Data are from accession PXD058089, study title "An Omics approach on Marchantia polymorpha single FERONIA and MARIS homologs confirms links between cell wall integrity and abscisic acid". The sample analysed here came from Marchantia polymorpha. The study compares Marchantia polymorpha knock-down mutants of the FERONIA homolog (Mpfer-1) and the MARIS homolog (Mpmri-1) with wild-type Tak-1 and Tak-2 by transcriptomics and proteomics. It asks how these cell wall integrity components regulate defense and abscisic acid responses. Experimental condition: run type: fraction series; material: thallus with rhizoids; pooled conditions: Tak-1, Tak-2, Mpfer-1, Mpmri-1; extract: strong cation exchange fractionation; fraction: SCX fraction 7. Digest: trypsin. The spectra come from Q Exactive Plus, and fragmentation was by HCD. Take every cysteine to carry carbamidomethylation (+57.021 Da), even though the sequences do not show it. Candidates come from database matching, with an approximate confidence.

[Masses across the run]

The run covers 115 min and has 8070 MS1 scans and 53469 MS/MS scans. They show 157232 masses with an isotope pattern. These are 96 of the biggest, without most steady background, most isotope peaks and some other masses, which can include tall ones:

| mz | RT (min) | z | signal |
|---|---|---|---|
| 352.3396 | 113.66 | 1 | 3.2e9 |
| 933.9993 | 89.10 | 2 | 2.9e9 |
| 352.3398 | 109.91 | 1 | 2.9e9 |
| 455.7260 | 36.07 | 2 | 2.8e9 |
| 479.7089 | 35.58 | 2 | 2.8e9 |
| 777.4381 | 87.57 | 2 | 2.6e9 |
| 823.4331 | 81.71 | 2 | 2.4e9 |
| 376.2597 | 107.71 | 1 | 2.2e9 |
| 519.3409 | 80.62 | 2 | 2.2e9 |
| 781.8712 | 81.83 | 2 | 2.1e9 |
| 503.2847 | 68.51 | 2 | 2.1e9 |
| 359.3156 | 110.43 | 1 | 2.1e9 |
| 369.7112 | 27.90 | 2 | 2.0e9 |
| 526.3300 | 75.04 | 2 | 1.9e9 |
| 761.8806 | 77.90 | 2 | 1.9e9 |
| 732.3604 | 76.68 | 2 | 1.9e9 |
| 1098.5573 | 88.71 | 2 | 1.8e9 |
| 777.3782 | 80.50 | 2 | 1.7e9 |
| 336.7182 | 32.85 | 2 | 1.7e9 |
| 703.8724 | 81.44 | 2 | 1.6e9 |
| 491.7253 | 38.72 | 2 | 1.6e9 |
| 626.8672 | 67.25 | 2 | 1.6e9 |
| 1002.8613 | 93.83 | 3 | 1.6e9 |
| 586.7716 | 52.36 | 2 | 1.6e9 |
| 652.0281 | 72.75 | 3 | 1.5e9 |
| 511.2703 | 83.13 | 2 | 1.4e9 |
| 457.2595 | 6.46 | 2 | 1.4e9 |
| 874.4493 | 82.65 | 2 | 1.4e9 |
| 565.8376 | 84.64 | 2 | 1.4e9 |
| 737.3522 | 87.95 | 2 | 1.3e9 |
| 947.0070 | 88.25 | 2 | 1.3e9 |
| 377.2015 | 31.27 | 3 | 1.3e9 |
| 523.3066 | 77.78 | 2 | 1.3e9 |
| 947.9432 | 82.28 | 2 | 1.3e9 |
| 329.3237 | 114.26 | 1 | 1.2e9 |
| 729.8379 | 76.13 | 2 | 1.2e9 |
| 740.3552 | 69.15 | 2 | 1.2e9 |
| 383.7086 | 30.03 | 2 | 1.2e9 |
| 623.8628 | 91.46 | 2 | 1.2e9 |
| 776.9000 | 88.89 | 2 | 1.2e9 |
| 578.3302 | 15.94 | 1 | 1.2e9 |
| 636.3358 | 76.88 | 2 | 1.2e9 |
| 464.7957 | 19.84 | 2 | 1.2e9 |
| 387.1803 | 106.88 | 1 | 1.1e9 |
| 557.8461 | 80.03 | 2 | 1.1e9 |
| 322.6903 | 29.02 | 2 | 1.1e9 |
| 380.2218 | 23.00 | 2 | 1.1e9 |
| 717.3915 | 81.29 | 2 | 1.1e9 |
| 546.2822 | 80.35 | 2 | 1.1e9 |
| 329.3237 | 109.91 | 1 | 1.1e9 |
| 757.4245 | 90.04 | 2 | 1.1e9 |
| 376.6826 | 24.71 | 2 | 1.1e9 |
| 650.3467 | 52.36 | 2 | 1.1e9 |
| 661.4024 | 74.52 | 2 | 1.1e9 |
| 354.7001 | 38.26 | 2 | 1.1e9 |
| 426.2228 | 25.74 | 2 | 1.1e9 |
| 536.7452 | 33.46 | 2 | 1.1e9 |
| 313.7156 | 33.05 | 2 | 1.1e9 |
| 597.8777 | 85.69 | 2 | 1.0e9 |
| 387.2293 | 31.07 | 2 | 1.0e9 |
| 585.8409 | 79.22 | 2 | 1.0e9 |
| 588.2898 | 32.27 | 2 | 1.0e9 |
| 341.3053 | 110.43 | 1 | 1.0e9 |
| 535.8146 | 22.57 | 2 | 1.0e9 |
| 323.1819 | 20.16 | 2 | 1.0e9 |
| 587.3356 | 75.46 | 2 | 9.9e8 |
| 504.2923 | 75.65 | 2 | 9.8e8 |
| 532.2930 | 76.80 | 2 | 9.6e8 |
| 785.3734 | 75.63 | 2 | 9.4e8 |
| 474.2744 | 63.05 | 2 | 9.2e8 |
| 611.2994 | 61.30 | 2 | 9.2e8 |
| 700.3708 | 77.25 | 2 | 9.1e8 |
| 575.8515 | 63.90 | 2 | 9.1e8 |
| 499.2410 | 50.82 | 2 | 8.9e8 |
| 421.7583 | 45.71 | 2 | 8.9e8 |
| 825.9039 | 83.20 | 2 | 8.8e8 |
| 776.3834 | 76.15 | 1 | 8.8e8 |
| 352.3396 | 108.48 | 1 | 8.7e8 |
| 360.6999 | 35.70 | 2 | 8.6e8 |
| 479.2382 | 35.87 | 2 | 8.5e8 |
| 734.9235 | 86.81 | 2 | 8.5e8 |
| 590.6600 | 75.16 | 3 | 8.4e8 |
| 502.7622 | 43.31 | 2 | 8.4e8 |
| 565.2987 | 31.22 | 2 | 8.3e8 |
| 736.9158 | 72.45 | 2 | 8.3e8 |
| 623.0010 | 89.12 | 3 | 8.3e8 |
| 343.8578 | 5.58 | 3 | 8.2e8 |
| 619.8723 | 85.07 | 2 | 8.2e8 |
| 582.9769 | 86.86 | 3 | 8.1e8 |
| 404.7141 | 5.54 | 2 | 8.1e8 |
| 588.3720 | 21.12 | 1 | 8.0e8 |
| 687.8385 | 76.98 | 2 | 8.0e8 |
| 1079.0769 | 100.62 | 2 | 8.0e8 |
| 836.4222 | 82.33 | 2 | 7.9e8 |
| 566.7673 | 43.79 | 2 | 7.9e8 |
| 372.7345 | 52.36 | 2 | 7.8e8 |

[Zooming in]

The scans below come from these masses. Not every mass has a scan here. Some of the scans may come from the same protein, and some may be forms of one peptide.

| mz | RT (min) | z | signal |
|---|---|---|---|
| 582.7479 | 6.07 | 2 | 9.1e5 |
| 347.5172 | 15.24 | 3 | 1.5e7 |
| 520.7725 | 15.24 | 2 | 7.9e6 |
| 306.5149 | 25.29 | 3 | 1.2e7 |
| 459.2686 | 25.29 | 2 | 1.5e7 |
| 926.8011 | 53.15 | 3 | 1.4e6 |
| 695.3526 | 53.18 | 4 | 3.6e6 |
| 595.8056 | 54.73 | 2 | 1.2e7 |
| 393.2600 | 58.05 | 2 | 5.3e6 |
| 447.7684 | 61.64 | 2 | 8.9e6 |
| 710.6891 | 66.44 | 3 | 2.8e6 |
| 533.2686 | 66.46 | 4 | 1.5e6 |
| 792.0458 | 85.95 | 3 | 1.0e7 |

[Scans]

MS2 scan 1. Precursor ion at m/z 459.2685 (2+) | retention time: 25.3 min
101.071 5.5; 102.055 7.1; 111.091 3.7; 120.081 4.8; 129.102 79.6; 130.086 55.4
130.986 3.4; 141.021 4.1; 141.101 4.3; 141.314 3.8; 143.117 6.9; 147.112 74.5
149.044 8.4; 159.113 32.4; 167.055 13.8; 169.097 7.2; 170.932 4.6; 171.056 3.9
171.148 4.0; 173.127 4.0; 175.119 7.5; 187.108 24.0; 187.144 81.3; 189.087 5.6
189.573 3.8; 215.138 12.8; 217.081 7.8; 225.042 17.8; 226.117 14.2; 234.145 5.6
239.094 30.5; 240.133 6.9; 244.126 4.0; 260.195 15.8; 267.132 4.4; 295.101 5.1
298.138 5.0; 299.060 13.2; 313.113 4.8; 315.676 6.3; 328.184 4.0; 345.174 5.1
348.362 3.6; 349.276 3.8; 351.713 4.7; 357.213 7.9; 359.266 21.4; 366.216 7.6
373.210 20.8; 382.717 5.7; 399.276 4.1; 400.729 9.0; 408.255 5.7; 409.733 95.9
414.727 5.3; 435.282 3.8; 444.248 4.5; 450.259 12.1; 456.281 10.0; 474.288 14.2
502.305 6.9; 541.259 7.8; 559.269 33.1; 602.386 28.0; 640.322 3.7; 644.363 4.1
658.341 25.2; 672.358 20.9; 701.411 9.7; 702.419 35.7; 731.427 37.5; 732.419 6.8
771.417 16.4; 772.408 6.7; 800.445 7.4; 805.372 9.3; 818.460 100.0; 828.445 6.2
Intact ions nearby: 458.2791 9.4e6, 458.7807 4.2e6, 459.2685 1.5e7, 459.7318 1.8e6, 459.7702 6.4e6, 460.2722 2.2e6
Interpretation: VSEKDVLK 0.99
Explained peaks: 147.112 [y1 +K] | 260.195 [y2 +L] | 359.266 [y3 +V] | 474.288 [y4 +D] | 602.386 [y5 +K] | 731.427 [y6 +E] | 366.216 [y6^2] | 818.460 [y7 +S] | 409.733 [y7^2] | 187.108 [b2 +VS] | 444.248 [b4 +EK] | 559.269 [b5 +D] | 658.341 [b6 +V] | 771.417 [b7 +L] | 129.102 [y1-H2O] | 130.086 [y1-NH3] | 456.281 [y4-H2O] | 357.213 [y6-H2O^2] | 800.445 [y7-H2O] | 400.729 [y7-H2O^2] | 169.097 [b2-H2O] | 298.138 [b3-H2O] | 541.259 [b5-H2O] | 640.322 [b6-H2O] | 159.113 [a2] | 450.259 [precursor-H2O^2] | 189.087 [SE-CO internal] | 217.081 [SE internal] | 244.126 [KD internal] | 328.184 [DVL internal] | 345.174 [SEK internal] | 102.055 [Imm-E]

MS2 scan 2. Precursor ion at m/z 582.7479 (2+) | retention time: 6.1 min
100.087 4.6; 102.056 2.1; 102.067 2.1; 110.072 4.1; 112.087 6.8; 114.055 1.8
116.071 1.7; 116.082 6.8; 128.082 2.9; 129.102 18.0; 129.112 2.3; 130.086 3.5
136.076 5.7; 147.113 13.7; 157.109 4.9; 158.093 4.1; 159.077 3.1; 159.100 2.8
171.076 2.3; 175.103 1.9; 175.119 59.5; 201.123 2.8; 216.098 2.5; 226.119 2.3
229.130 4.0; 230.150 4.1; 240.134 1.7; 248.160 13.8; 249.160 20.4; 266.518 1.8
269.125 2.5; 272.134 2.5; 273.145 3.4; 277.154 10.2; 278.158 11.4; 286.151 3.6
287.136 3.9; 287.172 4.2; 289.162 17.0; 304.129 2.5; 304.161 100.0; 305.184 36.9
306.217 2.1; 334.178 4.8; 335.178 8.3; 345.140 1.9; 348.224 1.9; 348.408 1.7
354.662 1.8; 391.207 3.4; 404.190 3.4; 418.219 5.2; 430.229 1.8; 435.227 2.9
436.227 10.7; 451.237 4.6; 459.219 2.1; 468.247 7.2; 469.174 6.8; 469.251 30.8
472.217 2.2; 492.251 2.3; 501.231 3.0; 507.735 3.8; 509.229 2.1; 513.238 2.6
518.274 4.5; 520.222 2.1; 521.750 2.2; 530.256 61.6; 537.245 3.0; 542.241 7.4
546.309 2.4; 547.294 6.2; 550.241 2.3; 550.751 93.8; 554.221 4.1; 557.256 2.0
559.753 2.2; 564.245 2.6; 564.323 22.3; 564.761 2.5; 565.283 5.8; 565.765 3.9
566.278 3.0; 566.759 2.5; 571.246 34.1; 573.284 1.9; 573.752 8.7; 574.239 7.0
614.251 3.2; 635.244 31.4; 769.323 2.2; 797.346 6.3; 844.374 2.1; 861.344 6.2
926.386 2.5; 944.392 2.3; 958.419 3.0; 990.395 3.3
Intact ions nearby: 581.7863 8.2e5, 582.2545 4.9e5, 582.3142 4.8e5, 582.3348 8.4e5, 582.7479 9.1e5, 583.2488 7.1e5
Interpretation: RSM[Oxidation]EDPEER 0.70
Explained peaks: 175.119 [y1 +R] | 304.161 [y2 +E] | 530.256 [y4 +PE] | 520.222 [b4] | 635.244 [b5 +D] | 861.344 [b7 +PE] | 990.395 [b8 +E] | 157.109 [y1-H2O] | 158.093 [y1-NH3] | 286.151 [y2-H2O] | 287.136 [y2-NH3] | 944.392 [y8-CH4SO] | 571.246 [b5-CH4SO] | 797.346 [b7-CH4SO] | 926.386 [b8-CH4SO] | 129.112 [a1] | 550.751 [precursor-CH4SO^2] | 573.752 [precursor-H2O^2] | 574.239 [precursor-NH3^2] | 102.056 [Imm-E] | 112.087 [Imm-R-NH3]

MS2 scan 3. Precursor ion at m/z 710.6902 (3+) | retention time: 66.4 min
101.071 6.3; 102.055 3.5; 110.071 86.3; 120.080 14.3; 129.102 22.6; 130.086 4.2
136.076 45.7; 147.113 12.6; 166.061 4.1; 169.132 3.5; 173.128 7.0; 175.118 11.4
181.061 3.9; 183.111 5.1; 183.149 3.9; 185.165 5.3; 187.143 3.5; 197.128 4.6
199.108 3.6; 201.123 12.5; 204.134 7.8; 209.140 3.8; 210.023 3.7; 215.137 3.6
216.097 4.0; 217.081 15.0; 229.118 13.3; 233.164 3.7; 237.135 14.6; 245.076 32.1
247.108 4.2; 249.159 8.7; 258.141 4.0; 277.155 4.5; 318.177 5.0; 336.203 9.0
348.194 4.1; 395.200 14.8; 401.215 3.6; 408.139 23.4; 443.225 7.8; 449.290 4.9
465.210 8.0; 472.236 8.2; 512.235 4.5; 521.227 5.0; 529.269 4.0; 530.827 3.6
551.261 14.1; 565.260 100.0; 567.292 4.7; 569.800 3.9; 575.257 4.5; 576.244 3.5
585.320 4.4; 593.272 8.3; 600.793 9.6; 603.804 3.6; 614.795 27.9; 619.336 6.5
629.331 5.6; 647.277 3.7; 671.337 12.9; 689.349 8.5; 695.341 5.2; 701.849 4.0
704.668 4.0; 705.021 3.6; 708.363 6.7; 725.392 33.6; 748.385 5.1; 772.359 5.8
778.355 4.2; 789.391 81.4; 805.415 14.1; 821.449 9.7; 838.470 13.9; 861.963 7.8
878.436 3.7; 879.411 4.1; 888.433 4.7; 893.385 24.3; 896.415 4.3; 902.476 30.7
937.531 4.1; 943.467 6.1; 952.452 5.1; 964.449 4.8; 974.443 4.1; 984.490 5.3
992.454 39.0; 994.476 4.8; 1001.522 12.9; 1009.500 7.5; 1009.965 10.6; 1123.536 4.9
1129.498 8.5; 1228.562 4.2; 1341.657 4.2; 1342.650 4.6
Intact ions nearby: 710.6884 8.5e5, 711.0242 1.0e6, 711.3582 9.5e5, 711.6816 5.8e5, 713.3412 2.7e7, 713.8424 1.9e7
Interpretation: DEYLKEDVHVLPVQM[Oxidation]NGK 0.99
Explained peaks: 147.113 [y1 +K] | 204.134 [y2 +G] | 318.177 [y3 +N] | 465.210 [y4 +M[Oxidation]] | 593.272 [y5 +Q] | 789.391 [y7 +PV] | 395.200 [y7^2] | 902.476 [y8 +L] | 569.800 [y10^2 +HV] | 619.336 [y11^2 +V] | 805.415 [y14^2 +KED] | 861.963 [y15^2 +L] | 629.331 [y16^3 +Y] | 245.076 [b2 +DE] | 408.139 [b3 +Y] | 521.227 [b4 +L] | 778.355 [b6 +KE] | 893.385 [b7 +D] | 992.454 [b8 +V] | 1129.498 [b9 +H] | 565.260 [b9^2] | 1228.562 [b10 +V] | 614.795 [b10^2] | 1341.657 [b11 +L] | 671.337 [b11^2] | 129.102 [y1-H2O] | 130.086 [y1-NH3] | 401.215 [y4-CH4SO] | 529.269 [y5-CH4SO] | 576.244 [y5-NH3] | 725.392 [y7-CH4SO] | 772.359 [y7-NH3] | 838.470 [y8-CH4SO] | 443.225 [y8-NH3^2] | 974.443 [b8-H2O] | 217.081 [a2] | 705.021 [precursor-NH3^3] | 169.132 [PV-CO internal] | 197.128 [PV internal] | 209.140 [VH-CO internal] | 237.135 [VH internal] | 249.159 [YL-CO internal] | 277.155 [YL internal] | 336.203 [VHV internal] | 472.236 [KEDV internal] | 101.071 [Imm-Q] | 102.055 [Imm-E] | 110.071 [Imm-H] | 136.076 [Imm-Y] | 1342.650 [b11 13C]

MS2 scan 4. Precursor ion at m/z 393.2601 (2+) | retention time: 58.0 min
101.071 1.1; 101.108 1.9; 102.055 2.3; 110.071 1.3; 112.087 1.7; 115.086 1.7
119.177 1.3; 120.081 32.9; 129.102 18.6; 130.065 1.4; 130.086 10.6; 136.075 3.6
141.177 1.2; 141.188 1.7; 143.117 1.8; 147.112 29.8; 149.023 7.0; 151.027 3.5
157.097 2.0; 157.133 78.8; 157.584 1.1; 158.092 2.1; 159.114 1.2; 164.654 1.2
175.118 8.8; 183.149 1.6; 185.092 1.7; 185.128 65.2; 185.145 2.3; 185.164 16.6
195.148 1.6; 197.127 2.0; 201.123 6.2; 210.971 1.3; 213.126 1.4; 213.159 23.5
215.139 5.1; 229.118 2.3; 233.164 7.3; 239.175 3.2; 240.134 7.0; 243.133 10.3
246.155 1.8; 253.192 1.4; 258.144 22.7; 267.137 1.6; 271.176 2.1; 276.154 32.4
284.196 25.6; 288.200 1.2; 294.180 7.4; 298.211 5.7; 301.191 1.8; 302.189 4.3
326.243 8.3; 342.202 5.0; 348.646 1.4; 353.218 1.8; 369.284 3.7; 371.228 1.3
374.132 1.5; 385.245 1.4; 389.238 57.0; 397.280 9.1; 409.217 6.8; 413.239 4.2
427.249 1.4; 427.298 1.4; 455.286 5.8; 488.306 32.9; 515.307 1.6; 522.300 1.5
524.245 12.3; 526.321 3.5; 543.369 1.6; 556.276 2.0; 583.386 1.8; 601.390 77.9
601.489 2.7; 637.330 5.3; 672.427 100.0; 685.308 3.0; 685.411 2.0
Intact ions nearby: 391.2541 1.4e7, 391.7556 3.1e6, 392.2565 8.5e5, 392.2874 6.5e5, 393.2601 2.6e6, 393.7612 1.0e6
Interpretation: IALVLEK 0.99
Explained peaks: 147.112 [y1 +K] | 276.154 [y2 +E] | 389.238 [y3 +L] | 488.306 [y4 +V] | 601.390 [y5 +L] | 672.427 [y6 +A] | 185.128 [b2 +IA] | 298.211 [b3 +L] | 397.280 [b4 +V] | 129.102 [y1-H2O] | 130.086 [y1-NH3] | 258.144 [y2-H2O] | 371.228 [y3-H2O] | 157.133 [a2] | 369.284 [a4] | 185.164 [LV-CO internal] | 213.159 [LV internal] | 215.139 [LE-CO internal] | 243.133 [LE internal] | 284.196 [ALV internal] | 326.243 [LVL internal] | 342.202 [VLE internal] | 455.286 [LVLE internal] | 101.108 [Imm-K] | 102.055 [Imm-E]

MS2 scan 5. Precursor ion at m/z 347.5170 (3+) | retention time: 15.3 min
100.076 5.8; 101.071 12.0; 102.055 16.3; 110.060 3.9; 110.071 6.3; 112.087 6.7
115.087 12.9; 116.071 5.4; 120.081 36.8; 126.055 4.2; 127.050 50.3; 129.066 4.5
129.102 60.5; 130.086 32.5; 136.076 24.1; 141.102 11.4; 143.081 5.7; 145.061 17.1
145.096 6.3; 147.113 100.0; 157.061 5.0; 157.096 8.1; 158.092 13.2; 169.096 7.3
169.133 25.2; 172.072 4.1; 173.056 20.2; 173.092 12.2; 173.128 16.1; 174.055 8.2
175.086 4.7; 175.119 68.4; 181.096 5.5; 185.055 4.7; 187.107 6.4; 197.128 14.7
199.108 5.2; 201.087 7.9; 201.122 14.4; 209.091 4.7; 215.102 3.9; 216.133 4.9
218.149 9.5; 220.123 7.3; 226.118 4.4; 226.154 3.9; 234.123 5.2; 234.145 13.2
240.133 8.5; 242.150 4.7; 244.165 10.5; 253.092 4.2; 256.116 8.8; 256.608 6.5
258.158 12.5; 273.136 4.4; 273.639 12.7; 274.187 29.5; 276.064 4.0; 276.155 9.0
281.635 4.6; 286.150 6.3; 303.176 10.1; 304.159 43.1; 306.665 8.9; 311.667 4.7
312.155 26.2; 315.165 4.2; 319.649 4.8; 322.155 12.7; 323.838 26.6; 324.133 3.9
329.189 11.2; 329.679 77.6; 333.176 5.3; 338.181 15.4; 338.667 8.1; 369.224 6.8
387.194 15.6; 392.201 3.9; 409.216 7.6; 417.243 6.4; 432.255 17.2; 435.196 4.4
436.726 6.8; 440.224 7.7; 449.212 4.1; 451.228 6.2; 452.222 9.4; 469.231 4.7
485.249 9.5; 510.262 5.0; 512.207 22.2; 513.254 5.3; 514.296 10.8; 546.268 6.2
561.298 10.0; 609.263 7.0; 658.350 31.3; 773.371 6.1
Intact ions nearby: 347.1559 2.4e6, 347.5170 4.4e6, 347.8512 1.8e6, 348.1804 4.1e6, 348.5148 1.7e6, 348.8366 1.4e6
Interpretation: APVDPEKER 0.99
Explained peaks: 175.119 [y1 +R] | 304.159 [y2 +E] | 432.255 [y3 +K] | 561.298 [y4 +E] | 658.350 [y5 +P] | 329.679 [y5^2] | 773.371 [y6 +D] | 387.194 [y6^2] | 436.726 [y7^2 +V] | 485.249 [y8^2 +P] | 323.838 [y8^3] | 169.096 [b2 +AP] | 158.092 [y1-NH3] | 286.150 [y2-H2O] | 141.102 [a2] | 312.155 [PVD internal] | 102.055 [Imm-E] | 112.087 [Imm-R-NH3]

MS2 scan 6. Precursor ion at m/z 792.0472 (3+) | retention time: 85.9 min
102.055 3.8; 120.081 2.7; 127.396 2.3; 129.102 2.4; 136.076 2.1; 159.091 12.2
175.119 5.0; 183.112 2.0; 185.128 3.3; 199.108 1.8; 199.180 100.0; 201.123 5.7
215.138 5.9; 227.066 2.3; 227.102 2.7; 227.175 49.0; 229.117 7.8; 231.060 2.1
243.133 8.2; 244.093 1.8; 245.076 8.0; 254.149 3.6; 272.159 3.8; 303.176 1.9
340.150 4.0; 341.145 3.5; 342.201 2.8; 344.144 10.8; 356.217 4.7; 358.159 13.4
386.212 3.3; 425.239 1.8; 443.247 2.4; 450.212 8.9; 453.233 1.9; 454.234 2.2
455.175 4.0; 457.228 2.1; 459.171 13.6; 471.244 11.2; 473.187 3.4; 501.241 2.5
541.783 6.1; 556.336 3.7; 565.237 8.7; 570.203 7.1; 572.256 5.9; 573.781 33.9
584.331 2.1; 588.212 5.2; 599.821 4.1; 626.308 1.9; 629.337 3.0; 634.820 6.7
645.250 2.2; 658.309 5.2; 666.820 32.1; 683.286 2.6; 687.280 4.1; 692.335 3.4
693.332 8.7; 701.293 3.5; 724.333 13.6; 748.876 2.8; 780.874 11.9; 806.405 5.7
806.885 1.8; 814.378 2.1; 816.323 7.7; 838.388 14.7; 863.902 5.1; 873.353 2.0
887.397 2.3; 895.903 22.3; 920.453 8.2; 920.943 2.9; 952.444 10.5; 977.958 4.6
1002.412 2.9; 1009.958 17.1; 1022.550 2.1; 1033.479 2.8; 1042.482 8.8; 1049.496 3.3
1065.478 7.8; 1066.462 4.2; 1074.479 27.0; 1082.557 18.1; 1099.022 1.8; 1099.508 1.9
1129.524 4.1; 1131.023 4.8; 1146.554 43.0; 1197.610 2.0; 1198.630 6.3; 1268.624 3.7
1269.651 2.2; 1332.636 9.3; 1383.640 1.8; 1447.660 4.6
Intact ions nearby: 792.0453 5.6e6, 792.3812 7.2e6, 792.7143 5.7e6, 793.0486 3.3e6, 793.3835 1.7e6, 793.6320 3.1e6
Interpretation: LLEDLDDLDWPENIKDM[Oxidation]QR 0.99
Explained peaks: 175.119 [y1 +R] | 303.176 [y2 +Q] | 450.212 [y3 +M[Oxidation]] | 565.237 [y4 +D] | 693.332 [y5 +K] | 920.453 [y7 +NI] | 1049.496 [y8 +E] | 1146.554 [y9 +P] | 573.781 [y9^2] | 1332.636 [y10 +W] | 666.820 [y10^2] | 1447.660 [y11 +D] | 724.333 [y11^2] | 780.874 [y12^2 +L] | 838.388 [y13^2 +D] | 895.903 [y14^2 +D] | 952.444 [y15^2 +L] | 1009.958 [y16^2 +D] | 1074.479 [y17^2 +E] | 1131.023 [y18^2 +L] | 227.175 [b2 +LL] | 356.217 [b3 +E] | 471.244 [b4 +D] | 584.331 [b5 +L] | 814.378 [b7 +DD] | 1042.482 [b9 +LD] | 386.212 [y3-CH4SO] | 501.241 [y4-CH4SO] | 629.337 [y5-CH4SO] | 1082.557 [y9-CH4SO] | 1129.524 [y9-NH3] | 541.783 [y9-CH4SO^2] | 634.820 [y10-CH4SO^2] | 658.309 [y10-NH3^2] | 692.335 [y11-CH4SO^2] | 748.876 [y12-CH4SO^2] | 863.902 [y14-CH4SO^2] | 887.397 [y14-NH3^2] | 977.958 [y16-CH4SO^2] | 1065.478 [y17-H2O^2] | 1099.022 [y18-CH4SO^2] | 453.233 [b4-H2O] | 199.180 [a2] | 443.247 [a4] | 556.336 [a5] | 199.108 [PE-CO internal] | 201.123 [DL-CO internal] | 215.138 [LE-CO internal] | 227.066 [ED-H2O internal] | 227.102 [PE internal] | 229.117 [DL internal] | 231.060 [DD internal] | 243.133 [LE internal] | 244.093 [EN internal] | 245.076 [ED internal] | 340.150 [LED-H2O internal] | 341.145 [PEN internal] | 344.144 [DLD internal] | 358.159 [LED internal] | 457.228 [LDDL internal] | 459.171 [DLDD internal] | 473.187 [EDLD internal] | 102.055 [Imm-E] | 159.091 [Imm-W]

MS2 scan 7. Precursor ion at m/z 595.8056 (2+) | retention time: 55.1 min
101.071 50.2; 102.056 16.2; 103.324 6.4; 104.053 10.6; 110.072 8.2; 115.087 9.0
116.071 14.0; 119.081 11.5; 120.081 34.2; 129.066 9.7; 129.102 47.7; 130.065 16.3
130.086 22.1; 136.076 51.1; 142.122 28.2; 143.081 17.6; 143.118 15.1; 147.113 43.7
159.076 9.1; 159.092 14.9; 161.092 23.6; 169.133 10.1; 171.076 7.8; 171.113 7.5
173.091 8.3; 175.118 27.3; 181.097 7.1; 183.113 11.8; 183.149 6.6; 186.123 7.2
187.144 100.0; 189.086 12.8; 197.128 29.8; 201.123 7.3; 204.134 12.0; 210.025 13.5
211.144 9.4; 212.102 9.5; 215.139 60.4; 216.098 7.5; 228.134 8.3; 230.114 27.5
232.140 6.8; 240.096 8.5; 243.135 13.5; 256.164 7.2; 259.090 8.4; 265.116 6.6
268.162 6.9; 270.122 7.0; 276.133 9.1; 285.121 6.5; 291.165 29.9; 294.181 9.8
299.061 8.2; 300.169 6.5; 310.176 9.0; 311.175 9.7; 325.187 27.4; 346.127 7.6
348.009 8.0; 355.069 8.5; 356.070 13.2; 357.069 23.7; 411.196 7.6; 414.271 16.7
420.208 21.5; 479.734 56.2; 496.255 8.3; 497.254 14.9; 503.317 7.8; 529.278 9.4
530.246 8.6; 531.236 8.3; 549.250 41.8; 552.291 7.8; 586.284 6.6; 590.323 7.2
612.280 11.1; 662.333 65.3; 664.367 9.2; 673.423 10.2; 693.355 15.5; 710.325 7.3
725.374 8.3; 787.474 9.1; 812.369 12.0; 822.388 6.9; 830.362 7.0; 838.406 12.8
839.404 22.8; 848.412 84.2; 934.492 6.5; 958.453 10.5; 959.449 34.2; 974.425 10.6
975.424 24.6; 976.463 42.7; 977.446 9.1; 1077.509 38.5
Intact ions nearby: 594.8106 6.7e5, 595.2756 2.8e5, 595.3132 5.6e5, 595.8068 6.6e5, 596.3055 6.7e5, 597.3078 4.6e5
Interpretation: ITQWLEESGK 0.99
Explained peaks: 147.113 [y1 +K] | 204.134 [y2 +G] | 291.165 [y3 +S] | 420.208 [y4 +E] | 549.250 [y5 +E] | 662.333 [y6 +L] | 848.412 [y7 +W] | 976.463 [y8 +Q] | 1077.509 [y9 +T] | 215.139 [b2 +IT] | 529.278 [b4 +QW] | 129.102 [y1-H2O] | 130.086 [y1-NH3] | 186.123 [y2-H2O] | 531.236 [y5-H2O] | 958.453 [y8-H2O] | 959.449 [y8-NH3] | 479.734 [y8-H2O^2] | 197.128 [b2-H2O] | 325.187 [b3-H2O] | 187.144 [a2] | 212.102 [TQ-H2O internal] | 230.114 [TQ internal] | 243.135 [LE internal] | 259.090 [EE internal] | 300.169 [WL internal] | 101.071 [Imm-Q] | 102.056 [Imm-E] | 159.092 [Imm-W]

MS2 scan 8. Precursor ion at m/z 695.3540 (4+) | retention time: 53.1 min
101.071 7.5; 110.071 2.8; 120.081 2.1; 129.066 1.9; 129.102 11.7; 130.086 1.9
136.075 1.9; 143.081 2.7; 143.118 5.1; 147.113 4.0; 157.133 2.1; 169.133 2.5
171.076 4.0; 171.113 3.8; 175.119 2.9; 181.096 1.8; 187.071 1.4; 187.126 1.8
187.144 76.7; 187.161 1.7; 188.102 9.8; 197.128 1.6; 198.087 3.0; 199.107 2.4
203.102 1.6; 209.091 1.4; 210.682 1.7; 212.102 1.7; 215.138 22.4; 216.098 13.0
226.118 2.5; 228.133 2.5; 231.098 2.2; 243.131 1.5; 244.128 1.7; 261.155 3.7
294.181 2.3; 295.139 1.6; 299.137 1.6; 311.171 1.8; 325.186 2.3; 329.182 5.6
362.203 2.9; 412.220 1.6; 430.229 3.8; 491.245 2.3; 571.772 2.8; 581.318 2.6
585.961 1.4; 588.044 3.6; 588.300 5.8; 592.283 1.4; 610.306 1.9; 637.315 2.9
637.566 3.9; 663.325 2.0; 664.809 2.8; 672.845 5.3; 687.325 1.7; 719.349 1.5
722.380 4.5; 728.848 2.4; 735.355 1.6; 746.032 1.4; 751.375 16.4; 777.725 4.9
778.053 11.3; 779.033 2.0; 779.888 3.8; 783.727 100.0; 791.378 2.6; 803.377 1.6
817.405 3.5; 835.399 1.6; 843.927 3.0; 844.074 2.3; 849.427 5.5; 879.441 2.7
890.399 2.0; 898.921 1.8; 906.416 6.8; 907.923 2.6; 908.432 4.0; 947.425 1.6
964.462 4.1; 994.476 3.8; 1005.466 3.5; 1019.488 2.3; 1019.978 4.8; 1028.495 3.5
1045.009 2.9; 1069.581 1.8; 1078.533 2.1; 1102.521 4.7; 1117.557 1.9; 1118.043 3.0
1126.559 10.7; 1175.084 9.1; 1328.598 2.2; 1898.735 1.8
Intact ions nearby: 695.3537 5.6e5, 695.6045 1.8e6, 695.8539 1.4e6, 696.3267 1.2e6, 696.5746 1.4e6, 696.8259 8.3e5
Interpretation: TLNTPPVQLEQTKGEHVDQATETNK 0.99
Explained peaks: 147.113 [y1 +K] | 261.155 [y2 +N] | 362.203 [y3 +T] | 491.245 [y4 +E] | 592.283 [y5 +T] | 663.325 [y6 +A] | 791.378 [y7 +Q] | 906.416 [y8 +D] | 1005.466 [y9 +V] | 571.772 [y10^2 +H] | 1328.598 [y12 +GE] | 664.809 [y12^2] | 728.848 [y13^2 +K] | 907.923 [y16^2 +EQT] | 964.462 [y17^2 +L] | 1028.495 [y18^2 +Q] | 1126.559 [y20^2 +PV] | 751.375 [y20^3] | 1175.084 [y21^2 +P] | 783.727 [y21^3] | 817.405 [y22^3 +T] | 215.138 [b2 +TL] | 329.182 [b3 +N] | 430.229 [b4 +T] | 129.102 [y1-H2O] | 130.086 [y1-NH3] | 244.128 [y2-NH3] | 898.921 [y16-H2O^2] | 1019.488 [y18-H2O^2] | 1019.978 [y18-NH3^2] | 1117.557 [y20-H2O^2] | 1118.043 [y20-NH3^2] | 197.128 [b2-H2O] | 311.171 [b3-H2O] | 412.220 [b4-H2O] | 187.144 [a2] | 171.113 [TP-CO internal] | 181.096 [TP-H2O internal] | 187.071 [GE internal] | 188.102 [NT-CO internal] | 198.087 [NT-H2O internal] | 199.107 [TP internal] | 203.102 [TE-CO internal] | 216.098 [NT internal] | 228.133 [LN internal] | 231.098 [TE internal] | 243.131 [LE internal] | 294.181 [PPV internal] | 325.186 [PVQ internal] | 101.071 [Imm-Q] | 110.071 [Imm-H] | 908.432 [y16^2 13C]

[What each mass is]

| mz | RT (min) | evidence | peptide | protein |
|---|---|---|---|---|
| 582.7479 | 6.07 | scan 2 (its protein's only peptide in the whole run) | RSM[Oxidation]EDPEER (uncertain) | Uncharacterized protein (A0AAF6B8D8), if the peptide is right (rests on one peptide) |
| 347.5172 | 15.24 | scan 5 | APVDPEKER | leucine--tRNA ligase (A0AAF6B3N6) |
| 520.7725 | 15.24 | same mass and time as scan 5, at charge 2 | APVDPEKER | leucine--tRNA ligase (A0AAF6B3N6) |
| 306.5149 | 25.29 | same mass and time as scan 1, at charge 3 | VSEKDVLK | leucine--tRNA ligase (A0AAF6B3N6) |
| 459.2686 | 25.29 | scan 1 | VSEKDVLK | leucine--tRNA ligase (A0AAF6B3N6) |
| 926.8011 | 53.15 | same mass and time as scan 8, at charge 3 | TLNTPPVQLEQTKGEHVDQATETNK | leucine--tRNA ligase (A0AAF6B3N6) |
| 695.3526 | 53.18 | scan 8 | TLNTPPVQLEQTKGEHVDQATETNK | leucine--tRNA ligase (A0AAF6B3N6) |
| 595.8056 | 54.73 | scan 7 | ITQWLEESGK | leucine--tRNA ligase (A0AAF6B3N6) |
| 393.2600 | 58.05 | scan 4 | IALVLEK | MATH domain-containing protein (A0A176WFE5) |
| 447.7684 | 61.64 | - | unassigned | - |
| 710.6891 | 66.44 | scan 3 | DEYLKEDVHVLPVQM[Oxidation]NGK | leucine--tRNA ligase (A0AAF6B3N6) |
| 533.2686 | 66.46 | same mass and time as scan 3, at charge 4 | DEYLKEDVHVLPVQM[Oxidation]NGK | leucine--tRNA ligase (A0AAF6B3N6) |
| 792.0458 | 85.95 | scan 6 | LLEDLDDLDWPENIKDM[Oxidation]QR | leucine--tRNA ligase (A0AAF6B3N6) |

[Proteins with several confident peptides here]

- Scans 1, 3, 5, 6, 7 and 8: 6 peptides of leucine--tRNA ligase (Mp_3g22600, A0AAF6B3N6). These scans cover residues 114-138, 342-360, 550-559, 668-676, 757-764 and 951-968 of its 1019 residues.